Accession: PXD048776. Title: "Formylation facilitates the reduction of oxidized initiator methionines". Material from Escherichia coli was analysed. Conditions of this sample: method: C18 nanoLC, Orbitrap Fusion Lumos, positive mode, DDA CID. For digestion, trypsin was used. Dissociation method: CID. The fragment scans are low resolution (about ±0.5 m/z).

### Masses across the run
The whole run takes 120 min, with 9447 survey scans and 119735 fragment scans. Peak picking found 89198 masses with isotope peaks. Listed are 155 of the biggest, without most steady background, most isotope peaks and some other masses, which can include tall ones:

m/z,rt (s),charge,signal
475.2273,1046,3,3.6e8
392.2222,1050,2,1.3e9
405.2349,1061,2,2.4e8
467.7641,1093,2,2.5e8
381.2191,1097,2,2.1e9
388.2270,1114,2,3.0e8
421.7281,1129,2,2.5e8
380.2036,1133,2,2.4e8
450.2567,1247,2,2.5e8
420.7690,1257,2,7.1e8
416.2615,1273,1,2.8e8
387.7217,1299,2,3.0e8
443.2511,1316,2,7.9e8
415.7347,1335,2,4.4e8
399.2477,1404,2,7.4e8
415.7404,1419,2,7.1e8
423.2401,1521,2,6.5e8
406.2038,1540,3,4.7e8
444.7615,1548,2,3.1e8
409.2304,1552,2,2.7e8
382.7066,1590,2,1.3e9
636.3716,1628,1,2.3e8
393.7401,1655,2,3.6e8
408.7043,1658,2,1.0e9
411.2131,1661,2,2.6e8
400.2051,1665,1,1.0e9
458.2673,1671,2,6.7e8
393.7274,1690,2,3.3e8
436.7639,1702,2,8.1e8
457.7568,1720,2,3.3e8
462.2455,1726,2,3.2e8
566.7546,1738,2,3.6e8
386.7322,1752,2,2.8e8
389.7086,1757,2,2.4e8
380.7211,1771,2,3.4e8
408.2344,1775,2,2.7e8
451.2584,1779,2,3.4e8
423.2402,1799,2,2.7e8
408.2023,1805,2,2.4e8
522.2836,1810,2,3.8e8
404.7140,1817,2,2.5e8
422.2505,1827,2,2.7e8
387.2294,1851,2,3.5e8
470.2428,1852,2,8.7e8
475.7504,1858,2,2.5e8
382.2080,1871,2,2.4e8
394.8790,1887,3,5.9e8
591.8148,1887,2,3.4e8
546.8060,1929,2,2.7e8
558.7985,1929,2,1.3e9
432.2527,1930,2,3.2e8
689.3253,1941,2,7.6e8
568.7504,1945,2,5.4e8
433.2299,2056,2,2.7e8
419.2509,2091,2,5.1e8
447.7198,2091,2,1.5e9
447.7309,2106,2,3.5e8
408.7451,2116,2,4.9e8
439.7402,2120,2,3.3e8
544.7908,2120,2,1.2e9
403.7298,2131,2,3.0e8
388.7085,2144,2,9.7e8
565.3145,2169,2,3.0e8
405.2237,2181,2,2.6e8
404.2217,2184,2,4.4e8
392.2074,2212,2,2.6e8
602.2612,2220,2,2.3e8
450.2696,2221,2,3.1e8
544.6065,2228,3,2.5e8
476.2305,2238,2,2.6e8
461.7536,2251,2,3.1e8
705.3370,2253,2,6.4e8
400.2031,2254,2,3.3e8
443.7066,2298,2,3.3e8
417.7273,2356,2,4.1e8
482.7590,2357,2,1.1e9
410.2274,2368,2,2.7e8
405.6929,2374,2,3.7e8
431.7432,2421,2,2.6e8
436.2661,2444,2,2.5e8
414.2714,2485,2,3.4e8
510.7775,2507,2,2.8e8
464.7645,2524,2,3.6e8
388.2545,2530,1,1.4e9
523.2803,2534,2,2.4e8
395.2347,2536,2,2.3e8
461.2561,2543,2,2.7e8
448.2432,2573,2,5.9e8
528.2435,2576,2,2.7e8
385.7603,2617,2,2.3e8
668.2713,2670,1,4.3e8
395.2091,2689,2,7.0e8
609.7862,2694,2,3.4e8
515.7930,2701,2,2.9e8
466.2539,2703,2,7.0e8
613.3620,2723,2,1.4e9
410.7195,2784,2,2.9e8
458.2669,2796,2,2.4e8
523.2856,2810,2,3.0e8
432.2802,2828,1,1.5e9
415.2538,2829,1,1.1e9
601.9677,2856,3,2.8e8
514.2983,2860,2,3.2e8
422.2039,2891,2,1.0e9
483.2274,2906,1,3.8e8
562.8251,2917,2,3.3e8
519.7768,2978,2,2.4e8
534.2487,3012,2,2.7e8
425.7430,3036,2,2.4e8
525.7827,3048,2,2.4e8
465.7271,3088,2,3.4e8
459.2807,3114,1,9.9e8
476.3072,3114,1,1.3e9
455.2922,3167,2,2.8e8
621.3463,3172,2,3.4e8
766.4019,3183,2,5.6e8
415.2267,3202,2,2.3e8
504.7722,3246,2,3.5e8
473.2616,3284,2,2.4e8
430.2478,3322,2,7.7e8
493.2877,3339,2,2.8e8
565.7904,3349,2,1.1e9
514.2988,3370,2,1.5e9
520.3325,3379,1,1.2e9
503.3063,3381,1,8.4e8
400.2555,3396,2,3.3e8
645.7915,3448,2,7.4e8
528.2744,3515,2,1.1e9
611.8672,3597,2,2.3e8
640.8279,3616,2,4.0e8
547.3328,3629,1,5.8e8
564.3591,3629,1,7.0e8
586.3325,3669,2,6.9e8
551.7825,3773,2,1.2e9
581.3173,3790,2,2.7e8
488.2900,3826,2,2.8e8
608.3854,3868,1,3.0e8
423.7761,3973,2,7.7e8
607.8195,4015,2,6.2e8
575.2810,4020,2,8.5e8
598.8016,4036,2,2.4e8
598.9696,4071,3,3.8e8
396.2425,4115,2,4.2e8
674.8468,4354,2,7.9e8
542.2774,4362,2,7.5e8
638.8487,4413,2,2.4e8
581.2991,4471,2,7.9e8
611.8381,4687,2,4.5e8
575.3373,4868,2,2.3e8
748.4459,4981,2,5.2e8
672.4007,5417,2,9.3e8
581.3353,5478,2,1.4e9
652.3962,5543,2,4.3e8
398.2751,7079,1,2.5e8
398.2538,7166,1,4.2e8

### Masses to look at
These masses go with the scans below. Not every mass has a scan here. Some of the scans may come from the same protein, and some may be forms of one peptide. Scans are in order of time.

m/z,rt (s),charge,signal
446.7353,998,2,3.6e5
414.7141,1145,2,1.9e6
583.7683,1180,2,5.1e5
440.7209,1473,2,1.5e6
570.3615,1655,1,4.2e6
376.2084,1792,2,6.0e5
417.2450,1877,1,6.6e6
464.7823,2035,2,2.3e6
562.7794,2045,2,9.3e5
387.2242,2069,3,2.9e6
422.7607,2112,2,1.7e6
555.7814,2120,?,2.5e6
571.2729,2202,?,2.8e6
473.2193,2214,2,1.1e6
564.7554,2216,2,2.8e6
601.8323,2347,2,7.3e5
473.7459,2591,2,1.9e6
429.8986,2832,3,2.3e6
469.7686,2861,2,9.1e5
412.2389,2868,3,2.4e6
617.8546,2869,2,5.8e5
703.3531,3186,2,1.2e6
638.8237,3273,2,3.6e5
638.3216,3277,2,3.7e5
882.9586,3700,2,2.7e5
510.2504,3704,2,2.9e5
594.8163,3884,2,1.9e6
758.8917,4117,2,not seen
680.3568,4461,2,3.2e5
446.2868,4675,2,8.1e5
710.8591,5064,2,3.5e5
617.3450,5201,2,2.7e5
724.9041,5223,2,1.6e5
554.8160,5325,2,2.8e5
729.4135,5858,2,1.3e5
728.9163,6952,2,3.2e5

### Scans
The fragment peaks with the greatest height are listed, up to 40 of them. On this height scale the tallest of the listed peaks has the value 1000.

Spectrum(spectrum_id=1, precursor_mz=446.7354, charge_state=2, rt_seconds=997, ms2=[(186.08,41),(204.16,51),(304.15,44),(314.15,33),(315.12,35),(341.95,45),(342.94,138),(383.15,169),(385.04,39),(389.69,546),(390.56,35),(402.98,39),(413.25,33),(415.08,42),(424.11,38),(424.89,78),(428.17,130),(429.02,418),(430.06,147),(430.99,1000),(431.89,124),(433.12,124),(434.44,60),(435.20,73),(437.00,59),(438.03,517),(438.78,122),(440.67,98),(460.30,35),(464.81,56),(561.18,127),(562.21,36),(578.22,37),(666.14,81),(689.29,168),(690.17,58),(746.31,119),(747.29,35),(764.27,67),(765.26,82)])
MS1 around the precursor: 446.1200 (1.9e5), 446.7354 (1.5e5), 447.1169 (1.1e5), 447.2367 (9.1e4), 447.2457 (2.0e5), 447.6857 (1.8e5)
Interpreted peaks: 186.08 is y2-H2O; 204.16 is y2; 304.15 is b2; 314.15 is y3-H2O; 315.12 is y3-NH3; 415.08 is b3-H2O; 438.03 is parent-H2O++; 460.30 is y4; 561.18 is b4; 562.21 is b4 isotope; 689.29 is b5; 690.17 is b5 isotope; 746.31 is b6; 747.29 is b6 isotope
Matches: {"RFEQQGK": "98%"}

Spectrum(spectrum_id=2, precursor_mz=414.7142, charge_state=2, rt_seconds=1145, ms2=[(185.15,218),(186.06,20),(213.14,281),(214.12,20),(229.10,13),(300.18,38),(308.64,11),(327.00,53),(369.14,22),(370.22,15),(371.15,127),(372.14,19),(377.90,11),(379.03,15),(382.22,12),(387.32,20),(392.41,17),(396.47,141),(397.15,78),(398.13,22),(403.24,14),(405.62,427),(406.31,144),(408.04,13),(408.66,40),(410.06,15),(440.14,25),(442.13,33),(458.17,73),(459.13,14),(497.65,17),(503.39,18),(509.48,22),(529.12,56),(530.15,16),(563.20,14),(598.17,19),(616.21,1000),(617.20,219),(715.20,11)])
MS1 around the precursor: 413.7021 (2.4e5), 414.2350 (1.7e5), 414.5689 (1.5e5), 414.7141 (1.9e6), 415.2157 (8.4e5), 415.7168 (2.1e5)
Interpreted peaks: 185.15 is a2; 213.14 is b2 or y2; 300.18 is b3; 369.14 is b4-H2O; 371.15 is y4; 372.14 is y4 isotope; 405.62 is parent-H2O++; 440.14 is b5-H2O; 442.13 is y5; 458.17 is b5; 459.13 is b5 isotope; 529.12 is y6; 530.15 is y6 isotope; 616.21 is y7; 617.20 is y7 isotope
Matches: {"LVSSAGTGH": "99%"}

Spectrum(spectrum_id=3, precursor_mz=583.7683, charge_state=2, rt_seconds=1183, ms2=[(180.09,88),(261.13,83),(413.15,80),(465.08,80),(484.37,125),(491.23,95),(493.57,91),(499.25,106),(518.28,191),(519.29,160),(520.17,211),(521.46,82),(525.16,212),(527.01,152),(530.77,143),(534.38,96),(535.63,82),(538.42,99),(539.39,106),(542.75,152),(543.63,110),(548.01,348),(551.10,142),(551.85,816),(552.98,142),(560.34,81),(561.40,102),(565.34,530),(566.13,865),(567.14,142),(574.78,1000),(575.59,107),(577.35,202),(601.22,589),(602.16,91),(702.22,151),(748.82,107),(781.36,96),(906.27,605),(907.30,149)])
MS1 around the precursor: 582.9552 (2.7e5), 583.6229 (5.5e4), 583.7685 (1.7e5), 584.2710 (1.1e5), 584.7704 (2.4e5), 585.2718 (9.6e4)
Interpreted peaks: 261.13 is b2; 465.08 is b4; 548.01 is b5-H2O; 566.13 is b5; 567.14 is b5 isotope; 574.78 is parent-H2O++; 601.22 is y6; 602.16 is y6 isotope; 702.22 is y7; 906.27 is y9; 907.30 is y9 isotope
Matches: {"LM[+15.9949]GM[+15.9949]TPTGNGR": "60%"}

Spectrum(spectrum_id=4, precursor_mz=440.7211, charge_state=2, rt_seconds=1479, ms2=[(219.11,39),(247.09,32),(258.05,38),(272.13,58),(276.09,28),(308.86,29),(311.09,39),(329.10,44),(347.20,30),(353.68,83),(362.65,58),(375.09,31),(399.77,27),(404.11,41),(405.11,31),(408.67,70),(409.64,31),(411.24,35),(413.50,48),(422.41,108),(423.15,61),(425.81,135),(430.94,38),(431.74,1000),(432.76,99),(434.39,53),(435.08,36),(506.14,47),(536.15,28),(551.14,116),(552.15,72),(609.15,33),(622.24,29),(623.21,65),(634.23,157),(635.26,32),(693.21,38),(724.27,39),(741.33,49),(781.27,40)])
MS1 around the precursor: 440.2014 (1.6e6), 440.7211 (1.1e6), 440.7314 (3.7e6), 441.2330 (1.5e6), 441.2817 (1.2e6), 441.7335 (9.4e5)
Interpreted peaks: 219.11 is a2; 247.09 is b2; 272.13 is y2; 347.20 is a3; 375.09 is b3; 431.74 is parent-H2O++; 435.08 is y3; 506.14 is y4; 609.15 is b5; 634.23 is y5; 635.26 is y5 isotope
Matches: {"M[+15.9949]VQAYPR": "95%"}

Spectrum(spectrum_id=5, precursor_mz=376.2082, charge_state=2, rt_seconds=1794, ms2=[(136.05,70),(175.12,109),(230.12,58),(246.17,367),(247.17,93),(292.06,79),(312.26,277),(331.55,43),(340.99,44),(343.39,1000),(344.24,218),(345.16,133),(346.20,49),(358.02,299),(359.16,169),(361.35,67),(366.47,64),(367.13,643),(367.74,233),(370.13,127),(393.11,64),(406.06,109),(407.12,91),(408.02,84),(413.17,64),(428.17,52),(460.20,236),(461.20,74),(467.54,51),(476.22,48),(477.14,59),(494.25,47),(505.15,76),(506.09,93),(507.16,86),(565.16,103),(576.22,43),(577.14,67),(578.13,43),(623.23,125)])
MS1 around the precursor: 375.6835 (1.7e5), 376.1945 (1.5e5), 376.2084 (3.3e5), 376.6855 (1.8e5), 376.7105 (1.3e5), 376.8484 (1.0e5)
Interpreted peaks: 136.05 is Y immonium; 175.12 is y1; 246.17 is y2; 292.06 is b3; 312.26 is y5++; 367.13 is parent-H2O++; 393.11 is b4; 460.20 is y4; 461.20 is y4 isotope; 506.09 is b5; 577.14 is b6; 623.23 is y5
Matches: {"AGYTIAR": "99%"}

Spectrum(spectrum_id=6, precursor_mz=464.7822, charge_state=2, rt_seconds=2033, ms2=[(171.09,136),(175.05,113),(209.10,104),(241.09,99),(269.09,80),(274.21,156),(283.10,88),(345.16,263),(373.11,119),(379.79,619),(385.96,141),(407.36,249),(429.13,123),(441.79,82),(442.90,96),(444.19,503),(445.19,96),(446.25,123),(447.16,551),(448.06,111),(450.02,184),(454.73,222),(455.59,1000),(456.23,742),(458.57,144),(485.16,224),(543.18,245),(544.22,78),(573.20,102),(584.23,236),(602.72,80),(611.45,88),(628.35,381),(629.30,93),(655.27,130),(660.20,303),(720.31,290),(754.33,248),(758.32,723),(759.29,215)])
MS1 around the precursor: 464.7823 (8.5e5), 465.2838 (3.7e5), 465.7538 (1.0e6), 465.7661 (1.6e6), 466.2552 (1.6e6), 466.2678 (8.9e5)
Interpreted peaks: 171.09 is b2; 175.05 is y1; 274.21 is y2; 345.16 is y3; 379.79 is y7++; 385.96 is b4; 429.13 is y8++; 444.19 is y4; 445.19 is y4 isotope; 455.59 is parent-H2O++; 485.16 is b5; 543.18 is y5; 544.22 is y5 isotope; 584.23 is b6; 655.27 is b7; 754.33 is b8; 758.32 is y7; 759.29 is y7 isotope
Matches: {"AVSQVVAVR": "99%"}

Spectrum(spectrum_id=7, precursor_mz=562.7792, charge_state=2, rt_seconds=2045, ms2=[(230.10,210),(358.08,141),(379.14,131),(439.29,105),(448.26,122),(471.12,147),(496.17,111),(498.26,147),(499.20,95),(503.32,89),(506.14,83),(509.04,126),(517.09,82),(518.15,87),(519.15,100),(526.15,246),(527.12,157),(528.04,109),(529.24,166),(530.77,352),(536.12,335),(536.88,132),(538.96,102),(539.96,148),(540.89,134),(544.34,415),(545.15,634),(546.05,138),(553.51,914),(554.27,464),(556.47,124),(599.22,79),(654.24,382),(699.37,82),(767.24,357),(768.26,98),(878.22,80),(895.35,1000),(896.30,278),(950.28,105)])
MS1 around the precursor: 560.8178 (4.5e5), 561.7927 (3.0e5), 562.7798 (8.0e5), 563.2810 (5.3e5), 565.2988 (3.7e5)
Interpreted peaks: 230.10 is b2; 358.08 is b3; 379.14 is y3; 448.26 is y7++; 471.12 is b4; 526.15 is y4; 553.51 is parent-H2O++; 599.22 is b5; 654.24 is y5; 767.24 is y6; 768.26 is y6 isotope; 895.35 is y7; 896.30 is y7 isotope; 950.28 is b8
Matches: {"TQQLQM[+15.9949]GFR": "99%"}

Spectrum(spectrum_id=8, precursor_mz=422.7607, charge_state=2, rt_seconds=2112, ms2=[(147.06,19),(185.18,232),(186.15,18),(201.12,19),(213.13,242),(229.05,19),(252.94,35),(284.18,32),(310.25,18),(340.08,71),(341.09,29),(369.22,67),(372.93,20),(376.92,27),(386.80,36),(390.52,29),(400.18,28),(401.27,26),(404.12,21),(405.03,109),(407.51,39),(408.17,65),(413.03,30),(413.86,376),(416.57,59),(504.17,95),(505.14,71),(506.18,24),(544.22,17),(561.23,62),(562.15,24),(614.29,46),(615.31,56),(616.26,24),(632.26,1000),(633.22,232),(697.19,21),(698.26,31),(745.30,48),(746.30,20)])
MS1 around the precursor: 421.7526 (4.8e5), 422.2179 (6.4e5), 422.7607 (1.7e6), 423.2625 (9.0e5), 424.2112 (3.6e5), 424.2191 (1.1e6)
Interpreted peaks: 147.06 is y1; 185.18 is a2; 213.13 is b2; 284.18 is b3; 413.86 is parent-H2O++; 561.23 is y5; 562.15 is y5 isotope; 614.29 is y6-H2O; 615.31 is y6-NH3; 616.26 is y6-NH3 isotope; 632.26 is y6; 633.22 is y6 isotope; 698.26 is b7; 745.30 is y7; 746.30 is y7 isotope
Matches: {"VLATEIAK": "95%"}

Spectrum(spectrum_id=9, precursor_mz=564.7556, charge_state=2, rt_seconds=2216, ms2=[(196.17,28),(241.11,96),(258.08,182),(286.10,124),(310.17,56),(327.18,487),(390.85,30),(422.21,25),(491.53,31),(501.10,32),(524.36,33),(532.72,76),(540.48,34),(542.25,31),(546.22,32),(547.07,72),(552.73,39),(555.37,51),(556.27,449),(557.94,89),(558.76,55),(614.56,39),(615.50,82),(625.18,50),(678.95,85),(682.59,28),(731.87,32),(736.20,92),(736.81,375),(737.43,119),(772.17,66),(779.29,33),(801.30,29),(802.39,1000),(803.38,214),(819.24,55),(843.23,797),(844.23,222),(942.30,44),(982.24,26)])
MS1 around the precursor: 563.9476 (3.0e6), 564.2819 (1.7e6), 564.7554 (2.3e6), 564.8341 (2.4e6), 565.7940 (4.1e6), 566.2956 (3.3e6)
Interpreted peaks: 258.08 is a2; 286.10 is b2; 310.17 is y2; 625.18 is y5; 772.17 is y6; 801.30 is b7-H2O; 819.24 is b7; 843.23 is y7; 844.23 is y7 isotope; 942.30 is y8; 982.24 is b8
Matches: {"WVAM[+15.9949]GEEYK": "99%"}

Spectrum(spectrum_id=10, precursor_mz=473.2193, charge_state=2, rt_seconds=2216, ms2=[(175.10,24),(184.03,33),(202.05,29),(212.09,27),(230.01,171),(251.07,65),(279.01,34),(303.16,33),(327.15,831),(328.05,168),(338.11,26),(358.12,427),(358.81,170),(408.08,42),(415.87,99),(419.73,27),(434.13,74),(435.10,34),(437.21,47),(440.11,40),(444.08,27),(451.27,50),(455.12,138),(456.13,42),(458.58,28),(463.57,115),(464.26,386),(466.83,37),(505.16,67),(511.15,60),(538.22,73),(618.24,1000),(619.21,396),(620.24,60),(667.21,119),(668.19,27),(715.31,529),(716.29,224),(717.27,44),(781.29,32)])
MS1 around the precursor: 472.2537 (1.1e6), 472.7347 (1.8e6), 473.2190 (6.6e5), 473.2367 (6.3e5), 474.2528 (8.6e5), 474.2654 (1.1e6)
Interpreted peaks: 175.10 is y1; 251.07 is a2; 279.01 is b2; 338.11 is y2; 408.08 is b3; 415.87 is y6++; 437.21 is y3; 464.26 is parent-H2O++; 538.22 is y4; 667.21 is y5; 668.19 is y5 isotope
Matches: {"DYETVYR": "90%"}

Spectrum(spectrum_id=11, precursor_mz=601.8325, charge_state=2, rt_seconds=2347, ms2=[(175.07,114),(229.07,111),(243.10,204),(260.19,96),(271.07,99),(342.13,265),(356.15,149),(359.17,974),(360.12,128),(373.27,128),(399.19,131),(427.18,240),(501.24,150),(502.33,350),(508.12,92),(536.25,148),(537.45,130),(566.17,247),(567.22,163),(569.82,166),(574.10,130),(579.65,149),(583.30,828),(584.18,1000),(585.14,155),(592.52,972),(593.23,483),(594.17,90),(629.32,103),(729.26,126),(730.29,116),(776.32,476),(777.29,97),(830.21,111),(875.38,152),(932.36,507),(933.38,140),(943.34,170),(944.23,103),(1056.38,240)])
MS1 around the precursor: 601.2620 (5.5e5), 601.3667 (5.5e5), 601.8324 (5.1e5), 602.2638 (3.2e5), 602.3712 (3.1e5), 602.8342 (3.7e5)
Interpreted peaks: 243.10 is y2-NH3 or a4; 260.19 is y2; 271.07 is b4; 356.15 is y3-NH3; 373.27 is y3; 427.18 is b6; 501.24 is y4; 502.33 is y9++; 566.17 is y11++; 574.10 is b7; 592.52 is parent-H2O++; 629.32 is y5; 776.32 is y6; 777.29 is y6 isotope; 830.21 is b9; 875.38 is y7; 932.36 is y8; 933.38 is y8 isotope; 943.34 is b10; 944.23 is b10 isotope; 1056.38 is b11
Matches: {"AGAAGVM[+15.9949]QQIIK": "99%"}

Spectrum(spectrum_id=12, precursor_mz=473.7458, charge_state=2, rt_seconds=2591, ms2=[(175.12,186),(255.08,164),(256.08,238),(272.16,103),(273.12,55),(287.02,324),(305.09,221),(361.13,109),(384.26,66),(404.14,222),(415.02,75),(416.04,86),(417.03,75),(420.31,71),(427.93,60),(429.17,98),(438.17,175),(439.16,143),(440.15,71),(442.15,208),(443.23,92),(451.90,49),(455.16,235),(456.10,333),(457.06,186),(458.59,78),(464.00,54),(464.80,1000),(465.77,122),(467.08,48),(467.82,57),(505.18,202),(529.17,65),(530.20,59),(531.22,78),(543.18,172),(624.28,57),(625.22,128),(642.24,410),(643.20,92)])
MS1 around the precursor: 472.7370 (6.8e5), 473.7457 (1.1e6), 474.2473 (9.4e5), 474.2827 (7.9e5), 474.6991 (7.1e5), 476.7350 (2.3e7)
Interpreted peaks: 287.02 is y4-H2O; 305.09 is y4; 404.14 is y5; 442.15 is b4; 464.80 is parent-H2O++; 505.18 is y6; 543.18 is b5; 624.28 is b6-H2O; 625.22 is b6-NH3; 642.24 is b6; 643.20 is b6 isotope
Matches: {"VDNLTVGGTA": "90%"}

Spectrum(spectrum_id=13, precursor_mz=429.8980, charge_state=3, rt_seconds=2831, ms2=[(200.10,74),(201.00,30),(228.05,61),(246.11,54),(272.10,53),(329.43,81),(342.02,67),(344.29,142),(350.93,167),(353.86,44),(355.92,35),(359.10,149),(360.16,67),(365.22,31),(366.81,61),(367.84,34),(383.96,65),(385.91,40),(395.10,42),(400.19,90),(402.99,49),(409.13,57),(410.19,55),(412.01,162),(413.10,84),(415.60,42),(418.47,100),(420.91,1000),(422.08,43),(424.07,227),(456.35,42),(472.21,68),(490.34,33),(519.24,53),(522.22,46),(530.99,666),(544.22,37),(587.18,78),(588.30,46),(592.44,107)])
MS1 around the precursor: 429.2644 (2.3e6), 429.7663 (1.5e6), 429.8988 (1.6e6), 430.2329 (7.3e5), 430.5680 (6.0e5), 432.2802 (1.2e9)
Interpreted peaks: 200.10 is a2; 246.11 is y2; 359.10 is y3; 418.47 is y7++; 472.21 is y4; 530.99 is y9++
Matches: {"NLSHNYSLLAR": "99%"}

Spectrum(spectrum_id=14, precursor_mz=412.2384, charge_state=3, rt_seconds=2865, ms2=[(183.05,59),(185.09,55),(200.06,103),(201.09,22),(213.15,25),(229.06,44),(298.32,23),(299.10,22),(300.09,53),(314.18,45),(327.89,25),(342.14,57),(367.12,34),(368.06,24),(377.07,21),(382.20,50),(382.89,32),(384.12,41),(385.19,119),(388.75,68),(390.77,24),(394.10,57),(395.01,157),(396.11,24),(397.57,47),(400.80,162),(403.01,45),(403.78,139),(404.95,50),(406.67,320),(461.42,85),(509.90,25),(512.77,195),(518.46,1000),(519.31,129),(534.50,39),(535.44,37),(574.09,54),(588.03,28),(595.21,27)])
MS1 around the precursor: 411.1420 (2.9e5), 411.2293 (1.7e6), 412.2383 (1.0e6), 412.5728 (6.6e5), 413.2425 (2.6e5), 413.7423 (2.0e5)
Interpreted peaks: 200.06 is b2; 314.18 is b3; 406.67 is parent-H2O+++; 461.42 is y8++; 518.46 is y9++
Matches: {"AQNLNVHLIGR": "98%"}

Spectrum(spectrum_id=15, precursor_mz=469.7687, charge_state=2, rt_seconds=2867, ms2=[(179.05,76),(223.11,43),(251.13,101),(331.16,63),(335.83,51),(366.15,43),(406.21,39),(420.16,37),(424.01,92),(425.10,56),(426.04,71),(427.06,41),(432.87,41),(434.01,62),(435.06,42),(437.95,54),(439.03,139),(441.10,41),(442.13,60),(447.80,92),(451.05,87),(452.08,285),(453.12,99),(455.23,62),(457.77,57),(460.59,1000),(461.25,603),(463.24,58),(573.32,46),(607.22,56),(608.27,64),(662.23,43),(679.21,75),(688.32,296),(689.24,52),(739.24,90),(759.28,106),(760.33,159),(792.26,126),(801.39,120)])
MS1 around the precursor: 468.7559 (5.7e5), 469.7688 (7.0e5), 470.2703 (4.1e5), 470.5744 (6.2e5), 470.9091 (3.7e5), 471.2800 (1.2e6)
Interpreted peaks: 223.11 is a2; 251.13 is b2; 331.16 is y3; 366.15 is b3; 442.13 is y4-H2O; 460.59 is parent-H2O++; 573.32 is y5; 608.27 is b5; 679.21 is b6; 688.32 is y6; 689.24 is y6 isotope; 792.26 is b7; 801.39 is y7
Matches: {"HLDIEALK": "99%"}

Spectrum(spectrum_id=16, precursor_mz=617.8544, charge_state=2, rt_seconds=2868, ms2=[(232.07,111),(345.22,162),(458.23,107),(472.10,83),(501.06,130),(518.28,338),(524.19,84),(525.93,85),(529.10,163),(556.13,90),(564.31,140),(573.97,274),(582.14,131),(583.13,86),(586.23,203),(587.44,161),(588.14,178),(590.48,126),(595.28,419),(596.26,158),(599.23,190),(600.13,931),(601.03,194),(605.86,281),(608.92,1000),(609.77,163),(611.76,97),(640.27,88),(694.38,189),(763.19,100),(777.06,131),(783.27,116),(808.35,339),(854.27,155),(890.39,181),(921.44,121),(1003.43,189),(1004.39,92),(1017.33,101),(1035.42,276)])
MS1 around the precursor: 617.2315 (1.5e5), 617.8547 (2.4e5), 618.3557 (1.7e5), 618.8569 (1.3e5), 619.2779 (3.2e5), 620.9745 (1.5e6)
Interpreted peaks: 232.07 is y2; 345.22 is y3; 458.23 is y4; 518.28 is y9++; 524.19 is b5-NH3; 595.28 is y5; 596.26 is y5 isotope; 608.92 is parent-H2O++; 640.27 is b6; 694.38 is y6; 808.35 is y7; 890.39 is b8; 921.44 is y8; 1003.43 is b9; 1004.39 is b9 isotope; 1035.42 is y9
Matches: {"AQNLNVHLIGR": "99%"}

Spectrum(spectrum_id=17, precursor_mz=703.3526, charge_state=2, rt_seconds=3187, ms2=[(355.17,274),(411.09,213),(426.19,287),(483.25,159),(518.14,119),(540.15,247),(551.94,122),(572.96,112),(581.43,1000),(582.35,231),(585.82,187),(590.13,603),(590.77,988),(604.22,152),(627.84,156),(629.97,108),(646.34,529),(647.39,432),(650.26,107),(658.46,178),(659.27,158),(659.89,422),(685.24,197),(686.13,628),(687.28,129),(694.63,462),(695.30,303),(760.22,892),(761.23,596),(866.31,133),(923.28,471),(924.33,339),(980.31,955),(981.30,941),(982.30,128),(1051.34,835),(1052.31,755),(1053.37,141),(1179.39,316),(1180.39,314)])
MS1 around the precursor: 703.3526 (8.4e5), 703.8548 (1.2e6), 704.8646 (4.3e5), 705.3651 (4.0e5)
Interpreted peaks: 355.17 is b3; 411.09 is y3; 426.19 is b4; 483.25 is b5; 540.15 is y4; 590.13 is y10++; 646.34 is b6; 685.24 is b7-H2O or y5-H2O; 760.22 is y6; 866.31 is b8; 923.28 is y7; 924.33 is y7 isotope; 980.31 is y8; 1051.34 is y9; 1179.39 is y10
Matches: {"LLQAGYGYETYK": "99%"}

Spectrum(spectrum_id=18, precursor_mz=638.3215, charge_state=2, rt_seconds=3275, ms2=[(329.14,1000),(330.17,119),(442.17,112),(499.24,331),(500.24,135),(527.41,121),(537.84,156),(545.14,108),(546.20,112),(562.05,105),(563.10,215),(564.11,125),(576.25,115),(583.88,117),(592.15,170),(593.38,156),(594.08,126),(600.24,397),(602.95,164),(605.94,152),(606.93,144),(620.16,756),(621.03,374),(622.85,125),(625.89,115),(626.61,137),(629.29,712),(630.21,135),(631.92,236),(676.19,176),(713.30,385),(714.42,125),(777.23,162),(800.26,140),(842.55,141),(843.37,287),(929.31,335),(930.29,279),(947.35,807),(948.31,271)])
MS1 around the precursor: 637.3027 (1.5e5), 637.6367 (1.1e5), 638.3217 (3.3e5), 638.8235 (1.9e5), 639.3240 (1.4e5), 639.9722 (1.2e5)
Interpreted peaks: 329.14 is y3; 442.17 is y4; 499.24 is y5; 500.24 is y5 isotope; 537.84 is y10++; 545.14 is b5-H2O; 563.10 is b5; 600.24 is y6; 629.29 is parent-H2O++; 676.19 is b6; 713.30 is y7; 714.42 is y7 isotope; 777.23 is b7; 929.31 is b9-H2O; 947.35 is b9; 948.31 is b9 isotope
Matches: {"SNM[+15.9949]DVLTGLPGR": "99%"}

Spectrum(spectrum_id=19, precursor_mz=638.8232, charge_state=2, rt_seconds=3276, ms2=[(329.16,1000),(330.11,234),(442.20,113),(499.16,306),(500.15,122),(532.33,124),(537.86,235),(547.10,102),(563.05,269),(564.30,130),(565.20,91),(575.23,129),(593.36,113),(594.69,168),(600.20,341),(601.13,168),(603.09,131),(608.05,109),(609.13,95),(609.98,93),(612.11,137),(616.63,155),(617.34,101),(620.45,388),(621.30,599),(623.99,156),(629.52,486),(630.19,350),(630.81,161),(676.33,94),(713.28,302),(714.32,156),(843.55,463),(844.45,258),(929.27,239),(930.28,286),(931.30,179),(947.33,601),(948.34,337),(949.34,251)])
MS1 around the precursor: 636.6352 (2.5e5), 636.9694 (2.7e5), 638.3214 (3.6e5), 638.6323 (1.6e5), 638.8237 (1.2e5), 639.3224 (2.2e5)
Interpreted peaks: 329.16 is y3; 442.20 is y4; 499.16 is y5; 500.15 is y5 isotope; 537.86 is y10++; 563.05 is b5; 594.69 is y11++; 600.20 is y6; 601.13 is y6 isotope; 629.52 is parent-H2O++; 630.19 is parent-NH3++; 676.33 is b6; 713.28 is y7; 714.32 is y7 isotope; 929.27 is b9-H2O; 930.28 is b9-NH3; 931.30 is b9-NH3 isotope; 947.33 is b9; 948.34 is b9 isotope
Matches: {"SNM[+15.9949]DVLTGLPGR via the M+1 peak": "99%"}

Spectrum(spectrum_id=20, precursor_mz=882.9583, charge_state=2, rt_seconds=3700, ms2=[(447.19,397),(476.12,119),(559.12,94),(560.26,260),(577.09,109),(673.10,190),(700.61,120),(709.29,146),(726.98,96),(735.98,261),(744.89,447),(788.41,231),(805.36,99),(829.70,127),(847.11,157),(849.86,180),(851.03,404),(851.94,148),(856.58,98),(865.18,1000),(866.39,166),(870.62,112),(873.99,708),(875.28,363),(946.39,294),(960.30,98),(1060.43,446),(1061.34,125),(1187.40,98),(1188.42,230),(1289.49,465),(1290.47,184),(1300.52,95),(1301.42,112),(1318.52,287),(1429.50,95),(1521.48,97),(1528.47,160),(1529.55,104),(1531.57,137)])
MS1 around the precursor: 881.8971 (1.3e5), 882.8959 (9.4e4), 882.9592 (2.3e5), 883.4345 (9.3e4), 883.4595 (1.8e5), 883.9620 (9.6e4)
Interpreted peaks: 447.19 is y5; 476.12 is b4; 559.12 is b5-H2O; 560.26 is y6; 577.09 is b5; 673.10 is y7; 709.29 is y14++; 735.98 is y15-H2O++; 744.89 is y15++; 788.41 is y8; 873.99 is parent-H2O++; 875.28 is y9; 946.39 is y10; 960.30 is b9-NH3; 1060.43 is y11; 1061.34 is y11 isotope; 1187.40 is b11-H2O; 1188.42 is y12 or b11-NH3; 1289.49 is y13; 1290.47 is y13 isotope; 1300.52 is b12-H2O; 1301.42 is b12-NH3; 1318.52 is b12; 1531.57 is b15
Matches: {"YLAQTQNASDLIGGVSK": "99%"}

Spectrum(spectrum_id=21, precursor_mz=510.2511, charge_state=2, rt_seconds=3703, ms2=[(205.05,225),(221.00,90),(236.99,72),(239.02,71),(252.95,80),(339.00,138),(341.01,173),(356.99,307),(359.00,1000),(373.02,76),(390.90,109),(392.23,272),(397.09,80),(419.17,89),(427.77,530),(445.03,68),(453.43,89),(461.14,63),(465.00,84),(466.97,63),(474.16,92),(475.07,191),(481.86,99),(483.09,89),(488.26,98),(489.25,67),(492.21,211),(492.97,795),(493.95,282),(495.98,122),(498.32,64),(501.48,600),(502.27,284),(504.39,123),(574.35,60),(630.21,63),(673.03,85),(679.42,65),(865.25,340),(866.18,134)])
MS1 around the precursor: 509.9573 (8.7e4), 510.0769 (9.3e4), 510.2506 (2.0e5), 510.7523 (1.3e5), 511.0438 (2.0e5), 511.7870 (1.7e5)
Interpreted peaks: -
Matches: unassigned

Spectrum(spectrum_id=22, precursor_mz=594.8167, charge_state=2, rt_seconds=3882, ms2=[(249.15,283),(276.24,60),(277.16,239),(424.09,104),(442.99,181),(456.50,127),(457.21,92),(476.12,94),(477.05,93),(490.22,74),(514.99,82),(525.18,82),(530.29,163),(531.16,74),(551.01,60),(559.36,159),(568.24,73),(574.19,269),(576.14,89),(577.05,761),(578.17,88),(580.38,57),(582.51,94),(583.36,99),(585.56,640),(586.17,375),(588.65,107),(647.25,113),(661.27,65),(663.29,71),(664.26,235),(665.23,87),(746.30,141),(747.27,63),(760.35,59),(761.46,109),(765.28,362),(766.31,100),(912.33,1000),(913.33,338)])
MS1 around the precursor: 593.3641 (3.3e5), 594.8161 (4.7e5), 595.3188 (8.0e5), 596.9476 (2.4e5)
Interpreted peaks: 249.15 is a2; 276.24 is y2; 277.16 is b2; 424.09 is b3; 490.22 is y4; 525.18 is b4; 577.05 is y5; 578.17 is y5 isotope; 585.56 is parent-H2O++; 647.25 is y6-NH3; 664.26 is y6; 665.23 is y6 isotope; 765.28 is y7; 766.31 is y7 isotope; 912.33 is y8
Matches: {"YLFTSSTLTR": "99%"}

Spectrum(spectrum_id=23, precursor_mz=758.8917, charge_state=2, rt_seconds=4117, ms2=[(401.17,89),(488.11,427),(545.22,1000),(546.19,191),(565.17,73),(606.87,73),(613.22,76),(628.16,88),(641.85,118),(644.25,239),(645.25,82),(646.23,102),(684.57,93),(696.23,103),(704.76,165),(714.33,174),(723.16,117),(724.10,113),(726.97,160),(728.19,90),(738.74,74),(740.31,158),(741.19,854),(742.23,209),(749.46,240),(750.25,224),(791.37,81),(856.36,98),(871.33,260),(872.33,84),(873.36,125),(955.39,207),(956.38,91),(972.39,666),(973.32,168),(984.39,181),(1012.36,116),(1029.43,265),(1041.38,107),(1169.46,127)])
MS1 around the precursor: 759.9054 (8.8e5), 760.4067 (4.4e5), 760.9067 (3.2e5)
Interpreted peaks: 488.11 is y4; 545.22 is y5; 546.19 is y5 isotope; 628.16 is b6-H2O; 641.85 is y12++; 644.25 is y6; 645.25 is y6 isotope; 646.23 is b6; 741.19 is y7-NH3 or b7-H2O; 856.36 is b8-NH3; 871.33 is y8; 872.33 is y8 isotope; 873.36 is b8; 955.39 is b9-NH3; 956.38 is b9-NH3 isotope; 972.39 is b9; 973.32 is b9 isotope; 984.39 is y9; 1012.36 is b10-NH3; 1029.43 is b10; 1169.46 is y11
Matches: {"SM[+15.9949]IGQLLNVGPSER": "99%"}

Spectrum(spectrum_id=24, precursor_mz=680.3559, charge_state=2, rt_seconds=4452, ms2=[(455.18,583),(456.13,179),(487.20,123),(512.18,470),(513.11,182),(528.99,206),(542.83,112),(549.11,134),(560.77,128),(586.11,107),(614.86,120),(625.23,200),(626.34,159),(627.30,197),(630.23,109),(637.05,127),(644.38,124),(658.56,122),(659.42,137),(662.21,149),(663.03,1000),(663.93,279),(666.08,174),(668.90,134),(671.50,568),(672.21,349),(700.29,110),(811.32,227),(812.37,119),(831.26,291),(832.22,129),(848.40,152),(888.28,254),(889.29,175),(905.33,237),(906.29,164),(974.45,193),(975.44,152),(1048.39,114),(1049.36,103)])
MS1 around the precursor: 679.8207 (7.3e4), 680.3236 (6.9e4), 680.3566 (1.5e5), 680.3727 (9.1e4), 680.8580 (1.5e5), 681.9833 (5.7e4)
Interpreted peaks: 455.18 is y5; 456.13 is y5 isotope; 512.18 is y6; 513.11 is y6 isotope; 549.11 is b5; 625.23 is y7; 671.50 is parent-H2O++; 672.21 is parent-NH3++; 811.32 is y8; 812.37 is y8 isotope; 848.40 is b7; 888.28 is b8-NH3; 889.29 is b8-NH3 isotope; 905.33 is b8; 906.29 is b8 isotope; 974.45 is y9; 975.44 is y9 isotope
Matches: {"GNTLYWIGPPGGK": "90%"}

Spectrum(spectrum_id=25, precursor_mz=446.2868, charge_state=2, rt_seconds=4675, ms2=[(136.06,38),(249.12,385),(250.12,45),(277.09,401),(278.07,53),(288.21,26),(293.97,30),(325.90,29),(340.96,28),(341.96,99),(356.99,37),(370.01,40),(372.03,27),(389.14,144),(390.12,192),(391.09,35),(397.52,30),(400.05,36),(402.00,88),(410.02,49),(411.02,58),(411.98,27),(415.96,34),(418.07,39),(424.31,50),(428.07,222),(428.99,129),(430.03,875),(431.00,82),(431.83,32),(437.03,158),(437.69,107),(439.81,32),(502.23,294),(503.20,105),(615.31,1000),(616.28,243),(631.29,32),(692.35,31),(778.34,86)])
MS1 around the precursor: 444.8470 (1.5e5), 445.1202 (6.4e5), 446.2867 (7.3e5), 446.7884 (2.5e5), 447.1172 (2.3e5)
Interpreted peaks: 136.06 is Y immonium; 249.12 is a2; 277.09 is b2; 288.21 is y2; 389.14 is y3; 390.12 is b3; 391.09 is b3 isotope; 437.03 is parent-H2O++; 502.23 is y4; 615.31 is y5; 616.28 is y5 isotope; 778.34 is y6
Matches: {"IYLLTIR": "99%"}

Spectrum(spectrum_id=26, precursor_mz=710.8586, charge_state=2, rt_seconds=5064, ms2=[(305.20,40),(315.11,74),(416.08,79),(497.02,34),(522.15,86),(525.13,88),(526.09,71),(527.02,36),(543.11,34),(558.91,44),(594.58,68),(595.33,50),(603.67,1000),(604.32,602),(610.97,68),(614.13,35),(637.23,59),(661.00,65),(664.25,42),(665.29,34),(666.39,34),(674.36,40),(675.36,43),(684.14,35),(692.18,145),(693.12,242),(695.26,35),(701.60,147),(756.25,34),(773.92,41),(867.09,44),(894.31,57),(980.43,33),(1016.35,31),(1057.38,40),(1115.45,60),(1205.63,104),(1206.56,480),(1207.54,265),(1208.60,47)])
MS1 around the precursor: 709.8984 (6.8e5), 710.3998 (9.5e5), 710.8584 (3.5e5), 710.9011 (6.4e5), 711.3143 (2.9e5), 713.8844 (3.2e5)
Interpreted peaks: 522.15 is y4; 610.97 is y10++; 614.13 is b5; 637.23 is y5; 695.26 is b6-H2O; 701.60 is parent-H2O++; 756.25 is a7; 894.31 is y8; 1057.38 is y9
Matches: {"SLYYSVADFTVR": "75%"}

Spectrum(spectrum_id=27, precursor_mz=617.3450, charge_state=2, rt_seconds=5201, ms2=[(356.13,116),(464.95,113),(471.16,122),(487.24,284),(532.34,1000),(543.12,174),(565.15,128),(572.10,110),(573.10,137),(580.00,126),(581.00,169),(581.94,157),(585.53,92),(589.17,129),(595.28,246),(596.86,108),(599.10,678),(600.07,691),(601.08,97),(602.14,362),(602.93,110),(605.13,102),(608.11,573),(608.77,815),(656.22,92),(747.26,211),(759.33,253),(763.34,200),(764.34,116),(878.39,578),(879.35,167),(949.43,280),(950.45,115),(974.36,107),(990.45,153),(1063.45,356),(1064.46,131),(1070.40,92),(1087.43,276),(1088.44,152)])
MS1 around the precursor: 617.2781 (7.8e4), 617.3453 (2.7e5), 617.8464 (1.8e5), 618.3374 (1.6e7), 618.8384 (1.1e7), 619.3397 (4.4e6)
Interpreted peaks: 356.13 is b4; 471.16 is b5; 487.24 is y4; 532.34 is y9++; 608.11 is parent-H2O++; 747.26 is b7; 763.34 is y6; 764.34 is y6 isotope; 878.39 is y7; 879.35 is y7 isotope; 949.43 is y8; 950.45 is y8 isotope; 974.36 is b9; 1063.45 is y9; 1064.46 is y9 isotope; 1070.40 is b10-NH3; 1087.43 is b10; 1088.44 is b10 isotope
Matches: {"GINADYLNLLK": "99%"}

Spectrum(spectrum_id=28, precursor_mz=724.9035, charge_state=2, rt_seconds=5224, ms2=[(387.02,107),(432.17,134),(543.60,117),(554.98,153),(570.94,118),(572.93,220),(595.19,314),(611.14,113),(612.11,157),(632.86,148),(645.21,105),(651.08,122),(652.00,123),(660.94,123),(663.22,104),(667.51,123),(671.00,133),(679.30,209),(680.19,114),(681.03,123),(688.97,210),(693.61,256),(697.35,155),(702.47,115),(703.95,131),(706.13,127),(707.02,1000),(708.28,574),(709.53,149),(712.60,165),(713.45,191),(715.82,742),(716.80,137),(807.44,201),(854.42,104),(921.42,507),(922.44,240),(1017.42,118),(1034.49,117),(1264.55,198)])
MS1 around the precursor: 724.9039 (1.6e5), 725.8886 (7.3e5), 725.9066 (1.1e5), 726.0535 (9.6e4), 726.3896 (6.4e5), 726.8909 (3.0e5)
Interpreted peaks: 387.02 is a4; 432.17 is y4; 595.19 is y5; 632.86 is y11++; 708.28 is y6; 715.82 is parent-H2O++; 807.44 is y7; 854.42 is b8; 921.42 is y8; 922.44 is y8 isotope; 1017.42 is b9; 1034.49 is y9; 1264.55 is y11
Matches: {"LADDINVLYTAIK": "99%"}

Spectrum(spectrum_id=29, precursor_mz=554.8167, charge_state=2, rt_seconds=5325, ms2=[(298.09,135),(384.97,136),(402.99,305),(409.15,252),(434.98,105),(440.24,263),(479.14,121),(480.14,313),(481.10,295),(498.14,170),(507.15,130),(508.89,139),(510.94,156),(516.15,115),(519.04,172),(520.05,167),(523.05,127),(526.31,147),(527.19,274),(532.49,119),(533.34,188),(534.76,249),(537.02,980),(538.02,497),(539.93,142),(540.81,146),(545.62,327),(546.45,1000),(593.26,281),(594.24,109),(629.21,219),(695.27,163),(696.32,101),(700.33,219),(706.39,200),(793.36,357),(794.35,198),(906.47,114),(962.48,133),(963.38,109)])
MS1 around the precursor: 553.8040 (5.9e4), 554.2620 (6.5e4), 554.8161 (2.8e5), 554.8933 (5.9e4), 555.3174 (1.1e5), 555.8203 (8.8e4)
Interpreted peaks: 298.09 is b3-H2O; 384.97 is b4-H2O; 402.99 is b4; 409.15 is y3; 480.14 is y4; 498.14 is b5-H2O; 516.15 is b5; 545.62 is parent-H2O++; 593.26 is y5; 594.24 is y5 isotope; 629.21 is b6; 700.33 is b7; 706.39 is y6; 793.36 is y7; 794.35 is y7 isotope; 906.47 is y8; 962.48 is b9
Matches: {"DSLSLLAYVK": "99%"}

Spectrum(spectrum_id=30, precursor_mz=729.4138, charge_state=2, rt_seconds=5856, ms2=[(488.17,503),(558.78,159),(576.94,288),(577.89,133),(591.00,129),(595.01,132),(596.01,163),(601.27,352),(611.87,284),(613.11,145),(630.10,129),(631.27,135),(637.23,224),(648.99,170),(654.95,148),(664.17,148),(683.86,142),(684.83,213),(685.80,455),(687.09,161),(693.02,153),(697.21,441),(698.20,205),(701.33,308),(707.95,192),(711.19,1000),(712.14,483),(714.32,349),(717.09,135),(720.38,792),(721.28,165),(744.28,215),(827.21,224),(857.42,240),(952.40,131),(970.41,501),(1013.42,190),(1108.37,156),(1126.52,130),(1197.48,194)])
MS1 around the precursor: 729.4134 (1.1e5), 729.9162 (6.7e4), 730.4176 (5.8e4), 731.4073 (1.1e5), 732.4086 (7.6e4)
Interpreted peaks: 488.17 is y4; 601.27 is y5; 631.27 is b6; 714.32 is y6; 720.38 is parent-H2O++; 744.28 is b7; 857.42 is b8; 952.40 is b9-H2O; 970.41 is b9; 1013.42 is y9; 1126.52 is y10; 1197.48 is b11
Matches: {"TTEIDAILLNLNK": "99%"}

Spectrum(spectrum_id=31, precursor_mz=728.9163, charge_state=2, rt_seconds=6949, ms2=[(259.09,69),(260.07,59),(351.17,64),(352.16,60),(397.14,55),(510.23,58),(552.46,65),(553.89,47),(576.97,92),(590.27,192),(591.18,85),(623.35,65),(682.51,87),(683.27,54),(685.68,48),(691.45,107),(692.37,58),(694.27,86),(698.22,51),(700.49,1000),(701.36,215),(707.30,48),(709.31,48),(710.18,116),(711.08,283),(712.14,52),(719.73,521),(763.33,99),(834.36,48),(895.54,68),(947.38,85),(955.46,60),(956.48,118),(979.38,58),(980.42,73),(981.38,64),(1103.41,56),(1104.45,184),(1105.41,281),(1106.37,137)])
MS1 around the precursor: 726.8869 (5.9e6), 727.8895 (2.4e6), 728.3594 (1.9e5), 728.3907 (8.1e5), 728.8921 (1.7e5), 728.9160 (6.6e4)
Interpreted peaks: 260.07 is y2; 397.14 is b4; 510.23 is b5; 623.35 is b6; 694.27 is b7; 719.73 is parent-H2O++; 763.33 is y7; 834.36 is y8; 947.38 is y9
Matches: {"[+26.0157]-ALDAIIASVTESLK": "85%"}

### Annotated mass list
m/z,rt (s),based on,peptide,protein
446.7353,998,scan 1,RFEQQGK,ubiC
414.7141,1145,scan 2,LVSSAGTGH,rpmG
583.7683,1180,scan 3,LM[+15.9949]GM[+15.9949]TPTGNGR (uncertain),"tldD, if the peptide is right"
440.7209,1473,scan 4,M[+15.9949]VQAYPR,trmA
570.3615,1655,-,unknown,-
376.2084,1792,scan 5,AGYTIAR,rlmD
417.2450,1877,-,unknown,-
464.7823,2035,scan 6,AVSQVVAVR,amiC
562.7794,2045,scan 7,TQQLQM[+15.9949]GFR,rlmD
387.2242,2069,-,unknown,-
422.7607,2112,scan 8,VLATEIAK,trmA
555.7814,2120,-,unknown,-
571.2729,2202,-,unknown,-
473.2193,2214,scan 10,DYETVYR,dgcZ
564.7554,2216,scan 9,WVAM[+15.9949]GEEYK,pflA
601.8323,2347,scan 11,AGAAGVM[+15.9949]QQIIK,rlmD
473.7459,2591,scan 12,VDNLTVGGTA,tldD
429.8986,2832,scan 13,NLSHNYSLLAR,folP
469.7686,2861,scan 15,HLDIEALK,evgS
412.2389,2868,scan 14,AQNLNVHLIGR,trmA
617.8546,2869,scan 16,AQNLNVHLIGR,trmA
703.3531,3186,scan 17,LLQAGYGYETYK,pcnB
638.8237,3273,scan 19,SNM[+15.9949]DVLTGLPGR via the M+1 peak,dgcZ
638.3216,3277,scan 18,SNM[+15.9949]DVLTGLPGR,dgcZ
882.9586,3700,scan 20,YLAQTQNASDLIGGVSK,amiC
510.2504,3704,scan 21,unknown,-
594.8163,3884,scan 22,YLFTSSTLTR,ubiC
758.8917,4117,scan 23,SM[+15.9949]IGQLLNVGPSER,folP
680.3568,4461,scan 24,GNTLYWIGPPGGK,surE
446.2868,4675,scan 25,IYLLTIR,dgcZ
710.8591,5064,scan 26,SLYYSVADFTVR (uncertain),"pcnB, if the peptide is right"
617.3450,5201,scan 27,GINADYLNLLK,evgS
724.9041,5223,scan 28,LADDINVLYTAIK,yjbB
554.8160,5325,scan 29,DSLSLLAYVK,yacC
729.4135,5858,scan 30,TTEIDAILLNLNK,dgcZ
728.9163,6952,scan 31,[+26.0157]-ALDAIIASVTESLK,hupB

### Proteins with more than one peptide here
- Scans 1 and 22: 2 peptides of Chorismate pyruvate-lyase (ubiC, Q8XEC3). These scans cover residues 38-44 and 118-127 of its 165 residues.
- Scans 4, 8, 14 and 16: 3 peptides of tRNA/tmRNA (uracil-C(5))-methyltransferase (trmA, Q8X723). These scans cover residues 145-155, 235-242 and 312-318 of its 366 residues.
- Scans 5, 7 and 11: 3 peptides of 23S rRNA (uracil(1939)-C(5))-methyltransferase RlmD (rlmD, Q8XED8). These scans cover residues 141-149, 367-378 and 404-410 of its 433 residues.
- Scans 6 and 20: 2 peptides of N-acetylmuramoyl-L-alanine amidase AmiC (amiC, P63883). These scans cover residues 32-40 and 294-310 of its 417 residues.
- Scans 10, 18, 19, 25 and 30: 4 peptides of Diguanylate cyclase DgcZ (dgcZ, P31129). These scans cover residues 5-17, 122-140 and 198-204 of its 296 residues.
- Scans 13 and 23: 2 peptides of Dihydropteroate synthase (folP, P0AC13). These scans cover residues 193-203 and 222-235 of its 282 residues.
- Scans 15 and 27: 2 peptides of Sensor protein EvgS (evgS, P30855). These scans cover residues 81-91 and 1085-1092 of its 1197 residues.